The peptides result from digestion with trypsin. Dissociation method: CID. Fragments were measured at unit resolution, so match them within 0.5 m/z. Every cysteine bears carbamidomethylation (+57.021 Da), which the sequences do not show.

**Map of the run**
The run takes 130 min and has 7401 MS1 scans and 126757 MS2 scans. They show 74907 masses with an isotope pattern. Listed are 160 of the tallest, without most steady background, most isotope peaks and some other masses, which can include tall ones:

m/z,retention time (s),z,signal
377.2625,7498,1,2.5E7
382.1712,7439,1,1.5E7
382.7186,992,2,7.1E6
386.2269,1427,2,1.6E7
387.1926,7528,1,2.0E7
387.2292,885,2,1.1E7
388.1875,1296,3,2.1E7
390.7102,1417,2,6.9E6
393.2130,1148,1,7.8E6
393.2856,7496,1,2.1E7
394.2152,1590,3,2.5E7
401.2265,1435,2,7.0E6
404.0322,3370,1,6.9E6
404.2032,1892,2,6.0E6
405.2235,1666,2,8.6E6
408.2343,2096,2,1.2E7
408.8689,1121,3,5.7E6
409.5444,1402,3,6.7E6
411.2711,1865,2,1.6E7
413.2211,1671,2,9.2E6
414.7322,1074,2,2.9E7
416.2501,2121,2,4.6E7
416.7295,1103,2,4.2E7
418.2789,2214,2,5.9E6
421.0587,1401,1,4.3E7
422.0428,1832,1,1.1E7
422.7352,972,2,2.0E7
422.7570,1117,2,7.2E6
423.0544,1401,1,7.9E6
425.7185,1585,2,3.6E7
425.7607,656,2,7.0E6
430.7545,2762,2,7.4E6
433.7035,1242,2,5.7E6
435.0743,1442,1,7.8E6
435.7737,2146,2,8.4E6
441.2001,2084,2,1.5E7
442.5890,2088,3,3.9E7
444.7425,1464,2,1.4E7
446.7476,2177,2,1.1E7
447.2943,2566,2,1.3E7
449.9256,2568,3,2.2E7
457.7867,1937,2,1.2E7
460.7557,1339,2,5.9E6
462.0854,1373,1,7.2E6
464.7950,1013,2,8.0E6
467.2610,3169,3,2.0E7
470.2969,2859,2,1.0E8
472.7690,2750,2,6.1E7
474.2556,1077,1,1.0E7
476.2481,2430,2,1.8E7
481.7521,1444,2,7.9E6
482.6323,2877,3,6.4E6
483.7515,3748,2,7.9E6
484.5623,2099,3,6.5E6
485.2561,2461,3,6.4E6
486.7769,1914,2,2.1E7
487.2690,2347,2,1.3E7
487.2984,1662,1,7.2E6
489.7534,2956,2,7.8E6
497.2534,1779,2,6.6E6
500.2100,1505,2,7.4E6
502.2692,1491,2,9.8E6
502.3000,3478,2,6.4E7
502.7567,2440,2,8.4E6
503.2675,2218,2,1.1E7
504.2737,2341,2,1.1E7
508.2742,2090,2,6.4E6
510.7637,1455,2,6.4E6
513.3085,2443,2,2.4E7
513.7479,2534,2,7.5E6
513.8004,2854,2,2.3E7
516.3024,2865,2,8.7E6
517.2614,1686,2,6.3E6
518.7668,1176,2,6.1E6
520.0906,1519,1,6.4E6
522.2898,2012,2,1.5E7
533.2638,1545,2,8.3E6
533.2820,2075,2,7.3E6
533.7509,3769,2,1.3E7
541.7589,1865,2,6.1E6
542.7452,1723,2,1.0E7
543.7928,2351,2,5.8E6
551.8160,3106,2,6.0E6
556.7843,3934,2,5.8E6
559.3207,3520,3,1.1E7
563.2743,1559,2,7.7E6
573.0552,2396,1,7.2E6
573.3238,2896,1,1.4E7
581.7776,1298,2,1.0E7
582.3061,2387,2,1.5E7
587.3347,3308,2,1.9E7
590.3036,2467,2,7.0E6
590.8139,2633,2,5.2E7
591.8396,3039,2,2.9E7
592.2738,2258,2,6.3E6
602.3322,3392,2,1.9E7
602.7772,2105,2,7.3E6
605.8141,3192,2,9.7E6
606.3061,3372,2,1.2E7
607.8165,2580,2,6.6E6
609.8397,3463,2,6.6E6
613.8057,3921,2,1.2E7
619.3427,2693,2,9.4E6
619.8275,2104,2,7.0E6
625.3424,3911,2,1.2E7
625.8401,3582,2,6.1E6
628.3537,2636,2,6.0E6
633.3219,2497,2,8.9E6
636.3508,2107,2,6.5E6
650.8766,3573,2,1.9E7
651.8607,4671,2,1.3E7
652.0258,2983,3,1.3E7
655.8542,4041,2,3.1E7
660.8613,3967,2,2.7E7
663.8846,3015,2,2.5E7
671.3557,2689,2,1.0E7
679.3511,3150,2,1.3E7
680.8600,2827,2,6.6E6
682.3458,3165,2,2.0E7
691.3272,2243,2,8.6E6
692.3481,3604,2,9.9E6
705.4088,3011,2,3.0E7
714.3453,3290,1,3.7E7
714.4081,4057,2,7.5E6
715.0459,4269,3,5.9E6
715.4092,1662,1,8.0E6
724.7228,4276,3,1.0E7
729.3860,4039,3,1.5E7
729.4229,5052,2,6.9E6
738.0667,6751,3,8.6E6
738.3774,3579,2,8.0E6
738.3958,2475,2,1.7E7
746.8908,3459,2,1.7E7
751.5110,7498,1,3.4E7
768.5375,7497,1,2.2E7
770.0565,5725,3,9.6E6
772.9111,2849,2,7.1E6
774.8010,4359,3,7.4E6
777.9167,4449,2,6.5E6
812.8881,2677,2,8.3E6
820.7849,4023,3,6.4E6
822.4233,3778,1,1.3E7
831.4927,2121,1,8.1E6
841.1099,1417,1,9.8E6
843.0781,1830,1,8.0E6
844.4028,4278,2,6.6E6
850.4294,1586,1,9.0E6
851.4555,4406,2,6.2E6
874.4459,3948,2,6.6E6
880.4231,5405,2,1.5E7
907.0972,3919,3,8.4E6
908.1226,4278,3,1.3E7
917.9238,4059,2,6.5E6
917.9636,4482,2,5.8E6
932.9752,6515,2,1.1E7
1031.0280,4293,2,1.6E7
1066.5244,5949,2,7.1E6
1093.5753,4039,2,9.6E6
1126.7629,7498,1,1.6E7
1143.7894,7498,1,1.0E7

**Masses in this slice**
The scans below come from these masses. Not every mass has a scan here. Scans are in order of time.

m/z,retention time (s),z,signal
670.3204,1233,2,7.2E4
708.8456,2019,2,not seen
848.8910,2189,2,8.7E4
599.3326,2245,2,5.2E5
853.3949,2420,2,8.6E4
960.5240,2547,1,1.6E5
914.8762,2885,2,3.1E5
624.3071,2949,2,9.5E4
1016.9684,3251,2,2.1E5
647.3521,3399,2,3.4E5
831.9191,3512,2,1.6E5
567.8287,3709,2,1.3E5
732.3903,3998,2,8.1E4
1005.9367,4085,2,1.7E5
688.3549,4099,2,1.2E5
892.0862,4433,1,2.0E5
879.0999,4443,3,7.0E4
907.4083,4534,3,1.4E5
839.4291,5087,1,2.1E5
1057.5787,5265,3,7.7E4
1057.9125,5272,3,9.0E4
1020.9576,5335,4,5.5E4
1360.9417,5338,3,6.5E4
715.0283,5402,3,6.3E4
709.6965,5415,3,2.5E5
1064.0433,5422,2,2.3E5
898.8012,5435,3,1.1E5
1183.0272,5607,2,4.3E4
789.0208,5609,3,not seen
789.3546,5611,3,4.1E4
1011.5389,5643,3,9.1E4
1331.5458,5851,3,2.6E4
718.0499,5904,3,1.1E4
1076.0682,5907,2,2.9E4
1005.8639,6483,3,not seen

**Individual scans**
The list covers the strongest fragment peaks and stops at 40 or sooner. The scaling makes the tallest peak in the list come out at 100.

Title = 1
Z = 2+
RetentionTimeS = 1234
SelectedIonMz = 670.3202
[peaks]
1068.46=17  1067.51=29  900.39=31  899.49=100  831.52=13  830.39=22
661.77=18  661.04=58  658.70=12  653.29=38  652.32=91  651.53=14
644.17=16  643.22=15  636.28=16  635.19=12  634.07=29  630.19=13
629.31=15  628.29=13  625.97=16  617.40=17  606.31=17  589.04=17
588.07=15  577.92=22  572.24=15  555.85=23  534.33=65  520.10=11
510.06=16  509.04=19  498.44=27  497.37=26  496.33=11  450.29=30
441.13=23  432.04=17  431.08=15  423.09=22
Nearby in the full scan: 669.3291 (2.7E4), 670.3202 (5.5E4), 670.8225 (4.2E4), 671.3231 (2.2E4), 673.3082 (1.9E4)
Annotation: 617.40 is y7+, 899.49 is y11+, 450.29 is y11++, 1067.51 is y13+, 534.33 is y13++, 577.92 is y14++, 441.13 is b6+, 652.32 is b9+, 661.04 is prec-H2O++, 653.29 is b9+ iso1, 900.39 is y11+ iso1, 1068.46 is y13+ iso1
Hits:
1. GGASPAPGGAGAAAN(deam)GR (65%)

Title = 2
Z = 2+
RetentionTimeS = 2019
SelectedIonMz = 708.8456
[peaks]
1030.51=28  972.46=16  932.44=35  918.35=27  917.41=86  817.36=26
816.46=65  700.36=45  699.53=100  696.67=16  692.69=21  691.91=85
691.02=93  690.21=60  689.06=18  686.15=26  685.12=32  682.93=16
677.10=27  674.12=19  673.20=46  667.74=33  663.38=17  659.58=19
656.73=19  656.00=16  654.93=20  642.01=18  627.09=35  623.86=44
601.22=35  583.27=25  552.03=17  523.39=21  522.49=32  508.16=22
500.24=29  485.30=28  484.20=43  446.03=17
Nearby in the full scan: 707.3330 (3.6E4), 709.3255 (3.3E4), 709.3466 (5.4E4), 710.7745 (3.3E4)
Annotation: 816.46 is y8+, 917.41 is y9+, 1030.51 is y10+, 623.86 is y12++, 500.24 is b5+, 601.22 is b6+, 583.27 is b6-H2O+, 699.53 is prec-H2O++, 817.36 is y8+ iso1, 918.35 is y9+ iso1
Hits:
1. AVSEITPEEAAGDK (90%)

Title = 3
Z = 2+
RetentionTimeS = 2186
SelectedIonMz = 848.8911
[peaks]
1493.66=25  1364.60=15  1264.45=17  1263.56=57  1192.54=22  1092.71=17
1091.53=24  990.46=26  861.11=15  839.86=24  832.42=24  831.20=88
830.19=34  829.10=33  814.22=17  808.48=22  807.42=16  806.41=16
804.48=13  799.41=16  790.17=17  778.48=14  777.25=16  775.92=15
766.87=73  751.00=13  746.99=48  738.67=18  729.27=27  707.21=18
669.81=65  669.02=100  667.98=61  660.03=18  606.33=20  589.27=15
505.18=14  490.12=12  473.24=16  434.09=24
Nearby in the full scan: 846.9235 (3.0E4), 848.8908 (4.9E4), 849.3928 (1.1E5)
Annotation: 434.09 is y4+, 505.18 is y5+, 606.33 is y6+, 707.21 is y7+, 589.27 is b5+, 832.42 is b7+, 990.46 is b9+, 1091.53 is b10+, 1192.54 is b11+, 1263.56 is b12+, 1364.60 is b13+, 1493.66 is b14+, 775.92 is b15++, 804.48 is a7+, 839.86 is prec-H2O++, 1092.71 is b10+ iso1, 1264.45 is b12+ iso1
Hits:
1. RIFGDQDSATTATEGQ (99%)

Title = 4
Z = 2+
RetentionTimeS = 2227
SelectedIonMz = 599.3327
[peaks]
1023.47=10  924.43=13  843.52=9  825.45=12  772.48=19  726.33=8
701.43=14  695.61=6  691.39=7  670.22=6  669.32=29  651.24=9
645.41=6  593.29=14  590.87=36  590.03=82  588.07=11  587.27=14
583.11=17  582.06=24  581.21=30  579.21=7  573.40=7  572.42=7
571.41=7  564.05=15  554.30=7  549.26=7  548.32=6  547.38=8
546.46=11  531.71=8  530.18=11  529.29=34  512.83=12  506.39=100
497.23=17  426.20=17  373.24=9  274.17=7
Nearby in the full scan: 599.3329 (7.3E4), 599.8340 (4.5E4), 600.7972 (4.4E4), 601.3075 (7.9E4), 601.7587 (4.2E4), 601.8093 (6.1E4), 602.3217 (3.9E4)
Annotation: 274.17 is y2+, 373.24 is y3+, 529.29 is y5+, 701.43 is y7+, 772.48 is y8+, 843.52 is y9+, 506.39 is y11++, 564.05 is y12++, 426.20 is b5+, 497.23 is b6+, 669.32 is b8+, 726.33 is b9+, 825.45 is b10+, 924.43 is b11+, 1023.47 is b12+, 651.24 is b8-H2O+, 590.03 is prec-H2O++, 530.18 is y5+ iso1, 670.22 is b8+ iso1
Hits:
1. ADPAAATAGVVVR (99%)

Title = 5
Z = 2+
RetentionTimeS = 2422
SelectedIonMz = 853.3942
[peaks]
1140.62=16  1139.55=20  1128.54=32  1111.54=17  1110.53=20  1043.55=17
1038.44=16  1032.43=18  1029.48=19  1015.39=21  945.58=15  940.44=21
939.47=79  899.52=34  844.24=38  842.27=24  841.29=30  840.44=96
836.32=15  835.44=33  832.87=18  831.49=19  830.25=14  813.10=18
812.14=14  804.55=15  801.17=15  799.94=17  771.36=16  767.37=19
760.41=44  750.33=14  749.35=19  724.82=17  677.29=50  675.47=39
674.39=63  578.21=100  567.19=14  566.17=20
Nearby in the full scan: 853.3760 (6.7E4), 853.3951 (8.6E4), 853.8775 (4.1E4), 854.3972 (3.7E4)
Annotation: 674.39 is y6+, 899.52 is y9+, 1043.55 is y11+, 724.82 is y14++, 760.41 is y15++, 1032.43 is b11+, 1015.39 is b11-NH3+, 844.24 is prec-H2O++
Hits:
1. SVAMNCGSGPAPATMVR (90%)

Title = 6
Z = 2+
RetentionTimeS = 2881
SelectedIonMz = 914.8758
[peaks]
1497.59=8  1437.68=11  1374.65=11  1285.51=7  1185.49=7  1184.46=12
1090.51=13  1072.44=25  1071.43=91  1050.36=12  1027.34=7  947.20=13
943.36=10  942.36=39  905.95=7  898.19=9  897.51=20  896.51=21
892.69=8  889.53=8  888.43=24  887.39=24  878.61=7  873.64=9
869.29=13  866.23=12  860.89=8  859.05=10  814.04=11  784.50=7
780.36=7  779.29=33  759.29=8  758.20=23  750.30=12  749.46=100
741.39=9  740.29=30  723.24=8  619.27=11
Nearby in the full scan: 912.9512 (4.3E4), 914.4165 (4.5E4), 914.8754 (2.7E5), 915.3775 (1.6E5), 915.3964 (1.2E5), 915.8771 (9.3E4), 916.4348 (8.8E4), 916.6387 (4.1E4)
Annotation: 619.27 is y5+, 779.29 is y6+, 942.36 is y7+, 1071.43 is y8+, 1184.46 is y9+, 1285.51 is y10+, 1497.59 is y12+, 749.46 is y12++, 814.04 is y13++, 758.20 is b7+, 887.39 is b8+, 1050.36 is b9+, 1437.68 is b12+, 740.29 is b7-H2O+, 869.29 is b8-H2O+, 905.95 is prec-H2O++, 741.39 is b7-H2O+ iso1, 759.29 is b7+ iso1, 780.36 is y6+ iso1, 943.36 is y7+ iso1, 1072.44 is y8+ iso1, 1185.49 is y9+ iso1
Hits:
1. SDEPDTIEYCNLGCR (99%)

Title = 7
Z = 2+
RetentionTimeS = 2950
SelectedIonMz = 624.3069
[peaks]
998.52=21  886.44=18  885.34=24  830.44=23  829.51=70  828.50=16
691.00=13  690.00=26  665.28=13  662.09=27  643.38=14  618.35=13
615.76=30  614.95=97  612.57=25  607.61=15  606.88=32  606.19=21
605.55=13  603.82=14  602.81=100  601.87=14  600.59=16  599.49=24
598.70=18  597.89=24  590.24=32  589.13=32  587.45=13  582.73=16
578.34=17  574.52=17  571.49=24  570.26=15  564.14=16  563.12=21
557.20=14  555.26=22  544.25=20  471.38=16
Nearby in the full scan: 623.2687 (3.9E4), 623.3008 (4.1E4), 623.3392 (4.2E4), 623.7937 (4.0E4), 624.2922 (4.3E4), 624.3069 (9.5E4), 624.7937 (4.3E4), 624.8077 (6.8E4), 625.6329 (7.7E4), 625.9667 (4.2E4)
Annotation: 544.25 is y5+, 643.38 is y6+, 829.51 is y8+, 614.95 is prec-H2O++, 830.44 is y8+ iso1
Hits:
1. SMAEDAVNAAIR (90%)

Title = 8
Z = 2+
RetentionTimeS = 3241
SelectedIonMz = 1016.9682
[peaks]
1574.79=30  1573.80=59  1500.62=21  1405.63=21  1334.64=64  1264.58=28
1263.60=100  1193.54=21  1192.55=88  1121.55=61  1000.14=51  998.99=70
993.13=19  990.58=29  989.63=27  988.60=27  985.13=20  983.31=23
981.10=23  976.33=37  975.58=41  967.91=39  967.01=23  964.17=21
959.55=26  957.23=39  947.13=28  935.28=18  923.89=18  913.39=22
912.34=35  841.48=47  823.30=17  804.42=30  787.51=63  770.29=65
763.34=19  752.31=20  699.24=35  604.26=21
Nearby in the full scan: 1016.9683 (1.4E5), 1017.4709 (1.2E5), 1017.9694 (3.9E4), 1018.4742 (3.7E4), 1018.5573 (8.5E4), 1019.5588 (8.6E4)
Annotation: 604.26 is y6+, 804.42 is y8+, 1121.55 is y11+, 1192.55 is y12+, 1263.60 is y13+, 1334.64 is y14+, 1405.63 is y15+, 1573.80 is y17+, 787.51 is y17++, 923.89 is y20++, 959.55 is y21++, 699.24 is b8+, 770.29 is b9+, 841.48 is b10+, 912.34 is b11+, 1500.62 is b17+, 752.31 is b9-H2O+, 823.30 is b10-H2O+, 913.39 is b11+ iso1, 1193.54 is y12+ iso1, 1264.58 is y13+ iso1, 1574.79 is y17+ iso1
Hits:
1. DASADPAAAAADTTSLADAEAK (99%)

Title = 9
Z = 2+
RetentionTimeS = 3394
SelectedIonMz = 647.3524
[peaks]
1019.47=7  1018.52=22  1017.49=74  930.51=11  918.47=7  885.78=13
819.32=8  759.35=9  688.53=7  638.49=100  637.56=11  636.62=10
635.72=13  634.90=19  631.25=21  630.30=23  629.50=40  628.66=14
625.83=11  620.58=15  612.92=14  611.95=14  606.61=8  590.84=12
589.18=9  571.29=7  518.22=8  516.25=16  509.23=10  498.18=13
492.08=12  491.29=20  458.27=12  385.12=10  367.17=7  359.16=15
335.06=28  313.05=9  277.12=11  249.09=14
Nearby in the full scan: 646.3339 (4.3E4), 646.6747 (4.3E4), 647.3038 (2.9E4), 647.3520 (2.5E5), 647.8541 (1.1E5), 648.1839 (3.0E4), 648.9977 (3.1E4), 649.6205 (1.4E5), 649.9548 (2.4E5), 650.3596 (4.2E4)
Annotation: 359.16 is y3+, 458.27 is y4+, 589.18 is y5+, 759.35 is y7+, 930.51 is y9+, 1017.49 is y10+, 509.23 is y10++, 590.84 is y11++, 277.12 is b2+, 571.29 is y5-H2O+, 518.22 is b5-NH3+, 819.32 is b8-NH3+, 918.47 is b9-NH3+, 249.09 is a2+, 638.49 is prec-H2O++, 1018.52 is y10+ iso1
Hits:
1. LYSGNLGMVALR (99%)

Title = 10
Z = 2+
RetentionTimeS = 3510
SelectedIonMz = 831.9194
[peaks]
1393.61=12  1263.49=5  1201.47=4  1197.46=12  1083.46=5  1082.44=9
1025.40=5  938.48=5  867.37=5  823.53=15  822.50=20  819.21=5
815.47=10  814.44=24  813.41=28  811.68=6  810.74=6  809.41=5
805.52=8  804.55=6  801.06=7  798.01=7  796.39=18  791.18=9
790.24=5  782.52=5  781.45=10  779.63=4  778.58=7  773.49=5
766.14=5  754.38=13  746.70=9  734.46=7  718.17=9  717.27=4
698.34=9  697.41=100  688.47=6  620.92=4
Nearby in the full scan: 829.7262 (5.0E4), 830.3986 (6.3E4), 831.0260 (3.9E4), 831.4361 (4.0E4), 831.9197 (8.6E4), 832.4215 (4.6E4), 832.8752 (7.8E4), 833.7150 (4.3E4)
Annotation: 754.38 is y6+, 867.37 is y7+, 938.48 is y8+, 1025.40 is y9+, 1082.44 is y10+, 1197.46 is y11+, 1393.61 is y13+, 697.41 is y13++, 746.70 is y14++, 796.39 is b9+, 1201.47 is b12+, 1083.46 is y10+ iso1
Hits:
1. LGVPVDGSALYETADR (99%)

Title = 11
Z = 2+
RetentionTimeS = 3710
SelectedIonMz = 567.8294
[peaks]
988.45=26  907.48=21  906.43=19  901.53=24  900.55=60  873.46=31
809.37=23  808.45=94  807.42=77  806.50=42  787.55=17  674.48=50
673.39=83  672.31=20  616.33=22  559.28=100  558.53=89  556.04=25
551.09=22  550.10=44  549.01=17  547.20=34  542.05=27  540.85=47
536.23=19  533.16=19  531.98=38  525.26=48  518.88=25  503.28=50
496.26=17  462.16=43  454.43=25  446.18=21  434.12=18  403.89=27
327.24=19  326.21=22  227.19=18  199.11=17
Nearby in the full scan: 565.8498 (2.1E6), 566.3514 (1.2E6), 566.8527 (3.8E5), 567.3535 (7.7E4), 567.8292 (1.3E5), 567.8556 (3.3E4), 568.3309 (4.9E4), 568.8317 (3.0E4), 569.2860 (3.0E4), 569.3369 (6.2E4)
Annotation: 446.18 is y4+, 503.28 is y5+, 616.33 is y6+, 673.39 is y7+, 900.55 is y9+, 462.16 is b4+, 988.45 is b10+, 672.31 is b7-NH3+, 434.12 is a4+, 558.53 is prec-H2O++, 901.53 is y9+ iso1
Hits:
1. SFNIGLGSVIK (99%)

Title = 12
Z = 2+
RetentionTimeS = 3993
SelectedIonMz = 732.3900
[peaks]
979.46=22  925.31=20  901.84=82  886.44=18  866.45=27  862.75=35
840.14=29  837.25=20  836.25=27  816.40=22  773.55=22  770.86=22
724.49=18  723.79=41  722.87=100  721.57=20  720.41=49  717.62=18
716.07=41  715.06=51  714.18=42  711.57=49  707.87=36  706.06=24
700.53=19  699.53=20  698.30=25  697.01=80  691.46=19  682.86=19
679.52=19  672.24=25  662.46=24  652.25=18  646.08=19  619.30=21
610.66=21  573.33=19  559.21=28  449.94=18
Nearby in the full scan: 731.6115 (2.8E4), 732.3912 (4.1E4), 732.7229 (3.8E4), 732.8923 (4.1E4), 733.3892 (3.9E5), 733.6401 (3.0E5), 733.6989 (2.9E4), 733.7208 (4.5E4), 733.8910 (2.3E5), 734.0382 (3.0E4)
Annotation: 652.25 is y5+, 866.45 is y7+, 979.46 is y8+
Hits:
1. SVGLQLTLDDFQK (90%)

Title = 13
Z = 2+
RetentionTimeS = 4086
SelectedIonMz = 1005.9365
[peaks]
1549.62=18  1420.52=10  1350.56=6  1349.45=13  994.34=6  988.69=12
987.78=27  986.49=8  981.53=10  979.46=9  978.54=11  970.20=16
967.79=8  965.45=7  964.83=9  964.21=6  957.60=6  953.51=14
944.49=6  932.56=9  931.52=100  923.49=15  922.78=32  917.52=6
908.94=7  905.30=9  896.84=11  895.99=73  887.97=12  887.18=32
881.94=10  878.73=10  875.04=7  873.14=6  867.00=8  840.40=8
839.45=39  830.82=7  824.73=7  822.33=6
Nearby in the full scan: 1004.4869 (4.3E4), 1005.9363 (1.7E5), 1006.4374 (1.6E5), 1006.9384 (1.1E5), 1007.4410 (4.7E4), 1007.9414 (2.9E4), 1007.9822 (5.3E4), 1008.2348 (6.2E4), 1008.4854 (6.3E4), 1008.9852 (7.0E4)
Annotation: 953.51 is b8+, 1349.45 is b11+, 1420.52 is b12+, 1549.62 is b13+, 895.99 is b15++, 931.52 is b16++, 822.33 is b7-NH3+, 1350.56 is b11+ iso1
Hits:
1. NYGFEEVNHQMAEQLAM (99%)

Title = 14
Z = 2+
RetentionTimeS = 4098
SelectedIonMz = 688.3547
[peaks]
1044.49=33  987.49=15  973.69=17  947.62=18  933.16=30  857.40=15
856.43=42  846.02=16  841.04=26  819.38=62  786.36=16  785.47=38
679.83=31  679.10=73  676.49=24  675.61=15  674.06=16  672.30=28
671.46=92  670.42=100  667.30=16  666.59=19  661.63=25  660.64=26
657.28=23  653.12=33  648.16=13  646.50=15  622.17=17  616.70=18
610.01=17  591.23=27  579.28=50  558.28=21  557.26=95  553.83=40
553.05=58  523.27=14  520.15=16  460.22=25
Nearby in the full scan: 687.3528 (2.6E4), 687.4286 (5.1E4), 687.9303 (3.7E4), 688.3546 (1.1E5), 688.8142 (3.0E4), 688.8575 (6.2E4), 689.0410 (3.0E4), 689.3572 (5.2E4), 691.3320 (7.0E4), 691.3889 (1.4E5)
Annotation: 460.22 is y4+, 557.26 is y5+, 670.42 is y6+, 785.47 is y7+, 856.43 is y8+, 987.49 is y9+, 1044.49 is y10+, 579.28 is y11++, 653.12 is y12++, 520.15 is b5+, 591.23 is b6+, 819.38 is b8+, 679.10 is prec-H2O++, 558.28 is y5+ iso1, 786.36 is y7+ iso1, 857.40 is y8+ iso1
Hits:
1. AFLGMADLPGVER (99%)

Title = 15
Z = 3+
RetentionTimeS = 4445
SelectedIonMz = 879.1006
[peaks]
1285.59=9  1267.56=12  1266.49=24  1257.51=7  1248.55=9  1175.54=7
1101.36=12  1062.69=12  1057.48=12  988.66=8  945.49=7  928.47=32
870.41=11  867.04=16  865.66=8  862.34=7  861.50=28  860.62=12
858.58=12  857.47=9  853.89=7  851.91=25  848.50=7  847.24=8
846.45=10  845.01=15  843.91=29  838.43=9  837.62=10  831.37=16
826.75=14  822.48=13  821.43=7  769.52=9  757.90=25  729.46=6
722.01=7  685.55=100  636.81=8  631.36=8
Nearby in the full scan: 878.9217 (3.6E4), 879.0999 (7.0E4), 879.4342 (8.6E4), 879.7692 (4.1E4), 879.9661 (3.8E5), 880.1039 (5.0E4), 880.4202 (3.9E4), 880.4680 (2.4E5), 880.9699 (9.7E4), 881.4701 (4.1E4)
Annotation: 1175.54 is y11+, 636.81 is y12++, 685.55 is y13++, 865.66 is y17++, 1101.36 is y22++, 1266.49 is b13+, 1057.48 is b22++, 769.52 is y15-H2O++, 1248.55 is b13-H2O+, 722.01 is b15-H2O++, 1267.56 is b13+ iso1
Hits:
1. YGTIPISSSSSDAPPPGSSPLDFISR (90%)

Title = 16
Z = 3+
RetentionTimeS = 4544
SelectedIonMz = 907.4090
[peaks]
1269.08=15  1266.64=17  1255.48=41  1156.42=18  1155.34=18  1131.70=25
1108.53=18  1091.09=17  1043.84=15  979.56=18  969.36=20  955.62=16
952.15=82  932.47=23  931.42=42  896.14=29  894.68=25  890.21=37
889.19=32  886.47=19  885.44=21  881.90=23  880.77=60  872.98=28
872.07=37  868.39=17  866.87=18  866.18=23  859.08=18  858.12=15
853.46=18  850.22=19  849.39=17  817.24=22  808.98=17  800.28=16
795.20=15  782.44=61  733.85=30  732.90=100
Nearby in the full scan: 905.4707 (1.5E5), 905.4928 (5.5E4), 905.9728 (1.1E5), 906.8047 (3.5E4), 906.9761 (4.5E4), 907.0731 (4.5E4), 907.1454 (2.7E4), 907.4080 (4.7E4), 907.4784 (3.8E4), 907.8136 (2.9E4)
Annotation: 732.90 is y13++, 782.44 is y14++, 952.15 is y17++, 817.24 is b7+, 1255.48 is b11+, 800.28 is b7-NH3+
Hits:
1. EENDDDVPELVPGETFEEVAQETK isolated at M+1 (60%)

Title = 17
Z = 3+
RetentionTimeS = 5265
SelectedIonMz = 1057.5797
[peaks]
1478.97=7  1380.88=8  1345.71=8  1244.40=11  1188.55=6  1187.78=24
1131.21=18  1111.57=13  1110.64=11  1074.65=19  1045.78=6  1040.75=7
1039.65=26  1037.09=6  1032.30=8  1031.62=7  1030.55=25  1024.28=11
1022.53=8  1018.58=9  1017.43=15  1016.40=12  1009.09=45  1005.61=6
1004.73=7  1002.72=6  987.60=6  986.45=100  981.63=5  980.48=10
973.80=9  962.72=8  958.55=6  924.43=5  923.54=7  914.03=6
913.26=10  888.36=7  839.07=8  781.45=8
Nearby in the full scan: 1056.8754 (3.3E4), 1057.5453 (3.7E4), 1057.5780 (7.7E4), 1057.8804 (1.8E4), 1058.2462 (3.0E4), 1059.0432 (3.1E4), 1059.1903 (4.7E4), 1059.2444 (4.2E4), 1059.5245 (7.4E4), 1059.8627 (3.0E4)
Annotation: 781.45 is y15++, 839.07 is y16++, 888.36 is y17++, 973.80 is y19++, 1017.43 is y20++, 1074.65 is y21++, 1131.21 is y22++, 1187.78 is y23++, 1244.40 is y24++, 1380.88 is y26++, 1478.97 is y28++, 986.45 is y28+++, 1110.64 is a10+
Hits:
1. LTPVSWLLLDSVAVDGHPNQTPIVLAATSR (90%)

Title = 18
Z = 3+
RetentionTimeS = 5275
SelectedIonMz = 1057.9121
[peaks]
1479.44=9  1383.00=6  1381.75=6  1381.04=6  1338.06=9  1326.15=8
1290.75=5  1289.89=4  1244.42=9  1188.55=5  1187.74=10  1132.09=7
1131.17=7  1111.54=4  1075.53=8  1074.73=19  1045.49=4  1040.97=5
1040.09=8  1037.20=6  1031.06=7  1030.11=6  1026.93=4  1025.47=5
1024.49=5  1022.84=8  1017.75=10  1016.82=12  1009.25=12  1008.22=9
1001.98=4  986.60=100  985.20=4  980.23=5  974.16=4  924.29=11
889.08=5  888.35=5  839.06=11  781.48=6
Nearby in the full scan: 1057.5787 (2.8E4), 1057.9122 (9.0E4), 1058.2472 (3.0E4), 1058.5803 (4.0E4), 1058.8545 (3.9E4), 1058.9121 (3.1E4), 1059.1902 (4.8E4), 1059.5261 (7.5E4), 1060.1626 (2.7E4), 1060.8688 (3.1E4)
Annotation: 781.48 is y15++, 839.06 is y16++, 924.29 is y18++, 1016.82 is y20++, 1074.73 is y21++, 1131.17 is y22++, 1187.74 is y23++, 1244.42 is y24++, 1381.04 is y26++, 986.60 is y28+++, 1008.22 is b19++ or y20-H2O++
Hits:
1. LTPVSWLLLDSVAVDGHPNQTPIVLAATSR isolated at M+1 (90%)

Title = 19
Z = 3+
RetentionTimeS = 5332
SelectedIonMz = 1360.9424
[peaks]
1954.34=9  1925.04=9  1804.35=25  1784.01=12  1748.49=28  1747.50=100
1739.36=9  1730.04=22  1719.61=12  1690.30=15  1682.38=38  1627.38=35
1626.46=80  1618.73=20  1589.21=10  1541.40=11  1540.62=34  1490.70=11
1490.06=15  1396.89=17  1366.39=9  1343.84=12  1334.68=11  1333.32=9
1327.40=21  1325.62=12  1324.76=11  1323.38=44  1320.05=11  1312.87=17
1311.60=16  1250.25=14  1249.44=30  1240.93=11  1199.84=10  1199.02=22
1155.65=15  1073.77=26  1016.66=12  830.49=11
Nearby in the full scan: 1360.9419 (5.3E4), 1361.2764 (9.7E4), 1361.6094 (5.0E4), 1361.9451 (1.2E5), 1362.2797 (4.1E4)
Annotation: 1155.65 is y19++, 1249.44 is y21++, 1323.38 is y22++, 1396.89 is y23++, 1490.06 is y25++, 1540.62 is y26++, 1626.46 is y28++, 1690.30 is y29++, 1747.50 is y30++, 1925.04 is y33++, 830.49 is b7+, 1719.61 is b30++, 1784.01 is b31++, 1954.34 is b34++, 1016.66 is y17++ or b18-H2O++, 1073.77 is y9+ or y18++, 1199.02 is y20++ or b21-H2O++
Hits:
1. MTELLNQGDTGEFFTSYDEVHESFDDMGLQENLLR (90%)

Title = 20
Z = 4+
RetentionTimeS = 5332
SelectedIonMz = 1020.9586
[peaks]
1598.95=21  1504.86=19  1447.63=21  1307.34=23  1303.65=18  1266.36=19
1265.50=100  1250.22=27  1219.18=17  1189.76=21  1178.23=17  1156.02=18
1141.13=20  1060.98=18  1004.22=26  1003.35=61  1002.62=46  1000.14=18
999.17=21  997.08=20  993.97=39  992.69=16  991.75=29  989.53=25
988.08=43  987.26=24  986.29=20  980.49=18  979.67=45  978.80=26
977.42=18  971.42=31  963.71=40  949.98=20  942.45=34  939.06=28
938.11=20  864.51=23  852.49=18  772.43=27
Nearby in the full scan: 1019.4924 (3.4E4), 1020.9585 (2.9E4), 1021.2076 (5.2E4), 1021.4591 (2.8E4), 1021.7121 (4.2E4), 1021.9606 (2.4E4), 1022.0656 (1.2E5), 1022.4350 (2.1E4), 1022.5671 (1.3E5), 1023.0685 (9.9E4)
Annotation: 772.43 is y6+, 942.45 is y8+, 1303.65 is y11+, 1002.62 is b9+, 1504.86 is b26++, 1598.95 is b28++
Hits:
1. MTELLNQGDTGEFFTSYDEVHESFDDMGLQENLLR (60%)

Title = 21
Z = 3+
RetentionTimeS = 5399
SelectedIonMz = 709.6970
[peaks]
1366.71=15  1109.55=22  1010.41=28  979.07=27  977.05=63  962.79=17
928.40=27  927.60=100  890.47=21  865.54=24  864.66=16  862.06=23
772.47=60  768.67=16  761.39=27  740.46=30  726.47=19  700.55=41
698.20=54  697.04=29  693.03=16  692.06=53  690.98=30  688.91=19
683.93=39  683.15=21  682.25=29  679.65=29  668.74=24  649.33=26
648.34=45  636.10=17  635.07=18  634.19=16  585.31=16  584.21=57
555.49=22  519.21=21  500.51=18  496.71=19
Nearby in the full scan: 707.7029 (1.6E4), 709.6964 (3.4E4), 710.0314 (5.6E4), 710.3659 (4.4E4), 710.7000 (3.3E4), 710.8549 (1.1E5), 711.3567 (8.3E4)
Annotation: 519.21 is y4+, 648.34 is y5+, 761.39 is y6+, 890.47 is y7+, 772.47 is y13++, 979.07 is y17++, 584.21 is b6+, 1010.41 is b10+, 1109.55 is b11+, 555.49 is b11++, 1366.71 is b13+, 683.93 is b13++, 740.46 is b14++, 862.06 is b16++, 927.60 is b17++, 977.05 is b18++, 496.71 is b10-H2O++, 585.31 is b6+ iso1, 649.33 is y5+ iso1
Hits:
1. VAVEGQPESIVQEIENMVR (99%)

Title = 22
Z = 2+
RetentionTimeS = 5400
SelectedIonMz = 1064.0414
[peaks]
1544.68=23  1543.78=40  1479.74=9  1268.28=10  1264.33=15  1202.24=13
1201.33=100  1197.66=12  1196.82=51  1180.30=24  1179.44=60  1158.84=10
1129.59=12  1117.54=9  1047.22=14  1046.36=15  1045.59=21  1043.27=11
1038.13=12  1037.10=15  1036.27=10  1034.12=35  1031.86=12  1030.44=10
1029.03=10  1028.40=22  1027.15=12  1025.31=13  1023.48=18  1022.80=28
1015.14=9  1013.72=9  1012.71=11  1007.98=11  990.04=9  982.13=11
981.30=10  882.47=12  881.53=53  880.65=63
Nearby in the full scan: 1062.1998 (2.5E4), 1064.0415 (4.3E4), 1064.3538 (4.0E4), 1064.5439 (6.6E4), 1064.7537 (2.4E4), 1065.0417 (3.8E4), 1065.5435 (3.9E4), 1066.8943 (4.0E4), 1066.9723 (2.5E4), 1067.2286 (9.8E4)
Annotation: 1117.54 is y9+, 1543.78 is y13+, 1479.74 is b14+, 1544.68 is y13+ iso1
Hits:
1. VAVEGQPESIVQEIENMVR (60%)

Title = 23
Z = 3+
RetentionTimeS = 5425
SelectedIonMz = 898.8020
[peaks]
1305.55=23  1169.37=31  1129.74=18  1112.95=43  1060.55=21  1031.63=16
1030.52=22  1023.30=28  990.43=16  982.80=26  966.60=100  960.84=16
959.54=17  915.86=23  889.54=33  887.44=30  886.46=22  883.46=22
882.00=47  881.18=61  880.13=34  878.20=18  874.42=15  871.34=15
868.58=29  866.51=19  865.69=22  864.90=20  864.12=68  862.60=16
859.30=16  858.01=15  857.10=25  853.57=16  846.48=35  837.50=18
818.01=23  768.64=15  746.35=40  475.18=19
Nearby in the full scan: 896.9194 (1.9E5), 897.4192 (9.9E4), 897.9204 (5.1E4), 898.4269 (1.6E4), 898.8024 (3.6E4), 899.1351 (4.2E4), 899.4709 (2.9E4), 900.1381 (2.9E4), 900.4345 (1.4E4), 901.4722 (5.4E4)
Annotation: 846.48 is y8+, 959.54 is y9+, 1060.55 is y10+, 990.43 is y18++, 1112.95 is y20++, 1169.37 is y21++, 818.01 is b14++, 868.58 is b15++, 982.80 is b17++
Hits:
1. MLLLDEPTNHLDIETIDSLAEALK (90%)

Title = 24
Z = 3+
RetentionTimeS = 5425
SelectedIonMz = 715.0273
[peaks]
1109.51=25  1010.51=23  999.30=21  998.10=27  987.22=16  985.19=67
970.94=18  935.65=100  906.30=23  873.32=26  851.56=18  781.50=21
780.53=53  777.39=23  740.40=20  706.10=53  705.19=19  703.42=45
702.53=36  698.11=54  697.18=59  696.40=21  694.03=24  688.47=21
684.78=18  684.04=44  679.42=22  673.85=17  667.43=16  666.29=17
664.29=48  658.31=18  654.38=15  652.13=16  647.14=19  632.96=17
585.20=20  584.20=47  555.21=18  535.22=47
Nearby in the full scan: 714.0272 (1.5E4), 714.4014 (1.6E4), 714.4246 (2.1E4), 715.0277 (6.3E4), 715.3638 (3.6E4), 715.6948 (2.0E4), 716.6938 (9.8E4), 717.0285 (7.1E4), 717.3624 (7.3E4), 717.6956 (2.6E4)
Relative to scan 21, the neutral mass is about 15.99 Da heavier. Recurring here: that scan's b6+, b10+, b11+, b11++, b13++ and b14++. Moved by the same mass, divided by the ion's charge: scan 21's b17++ to 935.65, b18++ to 985.19, y4+ to 535.22, y5+ to 664.29, y6+ to 777.39.
Annotation: 535.22 is y4+, 664.29 is y5+, 777.39 is y6+, 906.30 is y7+, 780.53 is y13++, 987.22 is y17++, 584.20 is b6+, 1010.51 is b10+, 1109.51 is b11+, 555.21 is b11++, 684.04 is b13++, 740.40 is b14++, 935.65 is b17++, 985.19 is b18++, 585.20 is b6+ iso1
Hits:
1. VAVEGQPESIVQEIENM(ox)VR (99%)

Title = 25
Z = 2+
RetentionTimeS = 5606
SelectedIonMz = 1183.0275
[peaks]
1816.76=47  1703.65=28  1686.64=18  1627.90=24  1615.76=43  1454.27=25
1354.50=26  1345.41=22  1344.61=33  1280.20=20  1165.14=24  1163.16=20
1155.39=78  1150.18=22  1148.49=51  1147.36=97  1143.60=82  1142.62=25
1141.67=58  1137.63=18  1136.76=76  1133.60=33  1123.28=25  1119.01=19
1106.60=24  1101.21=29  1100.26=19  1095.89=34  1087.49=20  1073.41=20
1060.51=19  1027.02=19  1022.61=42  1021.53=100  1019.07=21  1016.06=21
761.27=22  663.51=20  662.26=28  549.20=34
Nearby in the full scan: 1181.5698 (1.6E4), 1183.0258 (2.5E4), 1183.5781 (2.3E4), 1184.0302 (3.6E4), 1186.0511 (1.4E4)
Annotation: 549.20 is y4+, 662.26 is y5+, 761.27 is y6+, 1021.53 is y8+, 1136.76 is y9+, 1354.50 is y11+, 1615.76 is y13+, 1344.61 is b12+, 1703.65 is b15+, 1816.76 is b16+, 1686.64 is b15-NH3+, 1022.61 is y8+ iso1, 1137.63 is y9+ iso1, 1345.41 is b12+ iso1
Hits:
1. GLDDSDFFNSMDPYVILTCR (90%)

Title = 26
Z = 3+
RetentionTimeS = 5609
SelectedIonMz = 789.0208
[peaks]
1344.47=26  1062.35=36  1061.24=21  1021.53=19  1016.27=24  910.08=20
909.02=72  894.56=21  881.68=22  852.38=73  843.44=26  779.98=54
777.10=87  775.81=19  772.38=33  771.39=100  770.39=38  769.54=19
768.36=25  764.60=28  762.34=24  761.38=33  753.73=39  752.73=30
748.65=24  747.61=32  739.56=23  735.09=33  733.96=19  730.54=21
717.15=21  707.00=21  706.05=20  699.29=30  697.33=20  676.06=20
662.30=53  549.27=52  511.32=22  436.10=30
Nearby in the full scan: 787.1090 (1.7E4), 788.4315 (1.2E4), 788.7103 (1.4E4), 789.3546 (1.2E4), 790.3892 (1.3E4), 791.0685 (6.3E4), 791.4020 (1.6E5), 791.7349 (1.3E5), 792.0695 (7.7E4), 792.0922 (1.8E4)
The same neutral mass as scan 25, in a different charge state and at about the same time. Recurring here: scan 25's b12+, y4+, y5+, y6+ and y8+.
Annotation: 436.10 is y3+, 549.27 is y4+, 662.30 is y5+, 761.38 is y6+, 1021.53 is y8+, 511.32 is y8++, 735.09 is y12++, 881.68 is y14++, 1344.47 is b12+, 852.38 is b15++, 909.02 is b16++, 1016.27 is b18++, 843.44 is b15-H2O++
Hits:
1. GLDDSDFFNSMDPYVILTCR (90%)

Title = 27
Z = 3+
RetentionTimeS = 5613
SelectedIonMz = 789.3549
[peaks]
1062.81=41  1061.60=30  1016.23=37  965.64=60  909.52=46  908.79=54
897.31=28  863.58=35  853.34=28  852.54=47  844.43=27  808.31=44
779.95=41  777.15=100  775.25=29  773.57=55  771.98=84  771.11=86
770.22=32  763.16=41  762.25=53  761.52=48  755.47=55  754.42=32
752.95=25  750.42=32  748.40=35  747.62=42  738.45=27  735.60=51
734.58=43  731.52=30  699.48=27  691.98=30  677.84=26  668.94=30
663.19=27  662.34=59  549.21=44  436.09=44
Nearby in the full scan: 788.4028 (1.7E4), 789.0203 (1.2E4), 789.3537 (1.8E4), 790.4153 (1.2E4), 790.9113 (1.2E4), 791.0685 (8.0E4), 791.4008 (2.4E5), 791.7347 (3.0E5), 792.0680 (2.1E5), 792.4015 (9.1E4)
Annotation: 436.09 is y3+, 549.21 is y4+, 662.34 is y5+, 761.52 is y6+, 677.84 is y11++, 808.31 is y13++, 750.42 is b7+, 897.31 is b8+, 852.54 is b15++, 908.79 is b16++, 965.64 is b17++, 1016.23 is b18++, 668.94 is y11-H2O++, 663.19 is y5+ iso1
Hits:
1. GLDDSDFFNSMDPYVILTCR isolated at M+1 (90%)

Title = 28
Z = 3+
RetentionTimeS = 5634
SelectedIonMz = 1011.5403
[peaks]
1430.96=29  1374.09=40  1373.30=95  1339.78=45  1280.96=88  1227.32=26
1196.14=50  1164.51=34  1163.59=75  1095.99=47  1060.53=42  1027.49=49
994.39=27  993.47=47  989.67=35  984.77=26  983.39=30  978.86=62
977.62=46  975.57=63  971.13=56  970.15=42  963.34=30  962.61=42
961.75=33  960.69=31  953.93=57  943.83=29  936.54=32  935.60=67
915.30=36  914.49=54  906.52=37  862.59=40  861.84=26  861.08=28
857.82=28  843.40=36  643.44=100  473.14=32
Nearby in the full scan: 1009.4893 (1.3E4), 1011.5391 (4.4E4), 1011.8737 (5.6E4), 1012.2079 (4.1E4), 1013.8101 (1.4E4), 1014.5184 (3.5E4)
Annotation: 473.14 is y4+, 643.44 is y6+, 843.40 is y8+, 914.49 is y9+, 1027.49 is y10+, 935.60 is y18++, 906.52 is b10+, 977.62 is b11+, 1163.59 is b13+, 953.93 is b20++, 1060.53 is b22++, 1095.99 is b23++, 1280.96 is b27++, 1373.30 is b29++, 861.08 is b18-H2O++, 915.30 is y9+ iso1, 1164.51 is b13+ iso1
Hits:
1. QAGVPVIGLAAGEPDFDTPAVIAEAGINAIR (90%)

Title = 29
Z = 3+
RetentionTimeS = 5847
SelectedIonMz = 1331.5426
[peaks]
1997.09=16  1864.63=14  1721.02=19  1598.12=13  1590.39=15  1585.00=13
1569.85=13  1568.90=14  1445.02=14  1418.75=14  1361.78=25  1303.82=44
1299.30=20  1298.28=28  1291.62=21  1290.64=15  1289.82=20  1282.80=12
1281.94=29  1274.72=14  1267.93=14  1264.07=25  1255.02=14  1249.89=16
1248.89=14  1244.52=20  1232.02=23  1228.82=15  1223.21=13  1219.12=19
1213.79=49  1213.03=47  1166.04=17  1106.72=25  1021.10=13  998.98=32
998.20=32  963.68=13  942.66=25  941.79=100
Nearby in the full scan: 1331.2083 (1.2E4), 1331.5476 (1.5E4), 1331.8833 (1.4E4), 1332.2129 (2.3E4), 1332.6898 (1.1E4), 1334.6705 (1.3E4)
Annotation: 941.79 is y16++, 1213.03 is y22++, 1298.28 is y24++, 1418.75 is y26++, 963.68 is b19++, 1997.09 is b20+, 998.98 is b20++, 1219.12 is b24++, 1864.63 is y16-H2O+
Hits:
1. LAELGEDVDTLLQGIGDDAALPDDDDDDDDDEDDDEK isolated at M+1 (30%)
2. LAELGEDVDTLLQGIGDDAALPDDDDDDDDEDDDDEK isolated at M+1 (30%)

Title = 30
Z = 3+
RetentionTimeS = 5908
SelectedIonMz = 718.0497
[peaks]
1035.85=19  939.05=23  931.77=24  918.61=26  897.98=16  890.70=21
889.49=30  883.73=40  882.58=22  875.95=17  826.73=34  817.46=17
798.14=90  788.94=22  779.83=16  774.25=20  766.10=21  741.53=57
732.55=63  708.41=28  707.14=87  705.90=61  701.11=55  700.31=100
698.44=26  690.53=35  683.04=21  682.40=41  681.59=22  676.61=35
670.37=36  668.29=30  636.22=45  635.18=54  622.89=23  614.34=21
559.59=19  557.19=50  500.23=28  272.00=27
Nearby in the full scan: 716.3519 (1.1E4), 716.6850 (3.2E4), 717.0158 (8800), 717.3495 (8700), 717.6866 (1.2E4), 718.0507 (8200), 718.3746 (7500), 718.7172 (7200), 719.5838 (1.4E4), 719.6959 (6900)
Annotation: 272.00 is y2+, 500.23 is y4+, 557.19 is y5+, 670.37 is y6+, 774.25 is y14++, 741.53 is b13++, 798.14 is b14++, 826.73 is b15++, 732.55 is b13-H2O++, 788.94 is b14-H2O++, 817.46 is b15-H2O++
Hits:
1. LYTNISFEELGTLLGIDPR isolated at M+1 (90%)

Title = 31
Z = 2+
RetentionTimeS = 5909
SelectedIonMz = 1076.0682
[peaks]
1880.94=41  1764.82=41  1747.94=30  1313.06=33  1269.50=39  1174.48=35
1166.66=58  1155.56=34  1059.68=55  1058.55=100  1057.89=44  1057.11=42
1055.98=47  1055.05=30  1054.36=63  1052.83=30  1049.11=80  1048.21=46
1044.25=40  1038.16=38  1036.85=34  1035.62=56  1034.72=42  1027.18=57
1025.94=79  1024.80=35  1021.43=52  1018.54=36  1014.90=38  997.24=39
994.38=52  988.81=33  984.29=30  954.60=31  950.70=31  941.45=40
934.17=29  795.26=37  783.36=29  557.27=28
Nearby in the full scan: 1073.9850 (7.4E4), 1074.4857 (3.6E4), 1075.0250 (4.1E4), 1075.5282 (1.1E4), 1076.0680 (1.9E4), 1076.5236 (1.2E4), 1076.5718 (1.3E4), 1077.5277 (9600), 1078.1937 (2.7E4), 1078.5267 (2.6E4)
Annotation: 557.27 is y5+, 783.36 is y7+, 941.45 is y9+, 1054.36 is y10+, 1764.82 is b16+
Hits:
1. LYTNISFEELGTLLGIDPR (90%)

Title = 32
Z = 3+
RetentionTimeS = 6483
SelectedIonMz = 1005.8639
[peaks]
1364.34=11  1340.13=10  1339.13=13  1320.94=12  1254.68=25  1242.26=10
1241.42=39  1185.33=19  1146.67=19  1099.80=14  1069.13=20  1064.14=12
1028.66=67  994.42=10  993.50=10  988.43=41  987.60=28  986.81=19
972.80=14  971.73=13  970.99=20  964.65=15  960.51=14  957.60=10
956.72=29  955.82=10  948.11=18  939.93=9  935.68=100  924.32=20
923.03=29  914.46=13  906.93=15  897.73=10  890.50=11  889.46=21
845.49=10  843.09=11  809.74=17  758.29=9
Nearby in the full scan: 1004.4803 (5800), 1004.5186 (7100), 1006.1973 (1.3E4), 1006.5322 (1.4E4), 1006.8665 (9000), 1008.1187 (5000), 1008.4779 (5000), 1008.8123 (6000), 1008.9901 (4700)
Compared with scan 28, this peptide measures about 17.03 Da lighter. Shared peaks include that scan's y9+ and y18++. Moved by the same mass: scan 28's b10+ to 889.46, b11+ to 960.51, b13+ to 1146.67.
Annotation: 914.46 is y9+, 935.68 is y18++, 1028.66 is y20++, 1064.14 is y21++, 1099.80 is y22++, 1241.42 is y25++, 1339.13 is y27++, 889.46 is b10+, 960.51 is b11+, 1146.67 is b13+, 890.50 is b10+ iso1
Hits:
1. (pyro)-QAGVPVIGLAAGEPDFDTPAVIAEAGINAIR (90%)

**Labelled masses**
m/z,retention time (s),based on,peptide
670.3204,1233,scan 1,GGASPAPGGAGAAAN(deam)GR (uncertain)
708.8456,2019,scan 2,AVSEITPEEAAGDK
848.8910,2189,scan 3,RIFGDQDSATTATEGQ
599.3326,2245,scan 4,ADPAAATAGVVVR
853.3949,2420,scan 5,SVAMNCGSGPAPATMVR
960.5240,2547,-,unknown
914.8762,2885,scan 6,SDEPDTIEYCNLGCR
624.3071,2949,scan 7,SMAEDAVNAAIR
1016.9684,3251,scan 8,DASADPAAAAADTTSLADAEAK
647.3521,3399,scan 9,LYSGNLGMVALR
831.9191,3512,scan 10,LGVPVDGSALYETADR
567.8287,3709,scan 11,SFNIGLGSVIK
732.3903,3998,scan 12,SVGLQLTLDDFQK
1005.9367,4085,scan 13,NYGFEEVNHQMAEQLAM
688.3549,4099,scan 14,AFLGMADLPGVER
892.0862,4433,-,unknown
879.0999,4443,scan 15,YGTIPISSSSSDAPPPGSSPLDFISR
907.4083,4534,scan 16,EENDDDVPELVPGETFEEVAQETK isolated at M+1 (uncertain)
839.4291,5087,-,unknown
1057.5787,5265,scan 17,LTPVSWLLLDSVAVDGHPNQTPIVLAATSR
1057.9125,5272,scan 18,LTPVSWLLLDSVAVDGHPNQTPIVLAATSR isolated at M+1
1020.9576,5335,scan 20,MTELLNQGDTGEFFTSYDEVHESFDDMGLQENLLR (uncertain)
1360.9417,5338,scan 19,MTELLNQGDTGEFFTSYDEVHESFDDMGLQENLLR
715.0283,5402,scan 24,VAVEGQPESIVQEIENM(ox)VR
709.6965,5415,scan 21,VAVEGQPESIVQEIENMVR
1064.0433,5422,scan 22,VAVEGQPESIVQEIENMVR (uncertain)
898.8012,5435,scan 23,MLLLDEPTNHLDIETIDSLAEALK
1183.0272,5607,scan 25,GLDDSDFFNSMDPYVILTCR
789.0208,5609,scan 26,GLDDSDFFNSMDPYVILTCR
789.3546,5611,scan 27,GLDDSDFFNSMDPYVILTCR isolated at M+1
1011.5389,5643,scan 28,QAGVPVIGLAAGEPDFDTPAVIAEAGINAIR
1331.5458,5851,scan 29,LAELGEDVDTLLQGIGDDAALPDDDDDDDDDEDDDEK isolated at M+1 (only a guess)
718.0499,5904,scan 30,LYTNISFEELGTLLGIDPR isolated at M+1
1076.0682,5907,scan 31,LYTNISFEELGTLLGIDPR
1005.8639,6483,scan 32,(pyro)-QAGVPVIGLAAGEPDFDTPAVIAEAGINAIR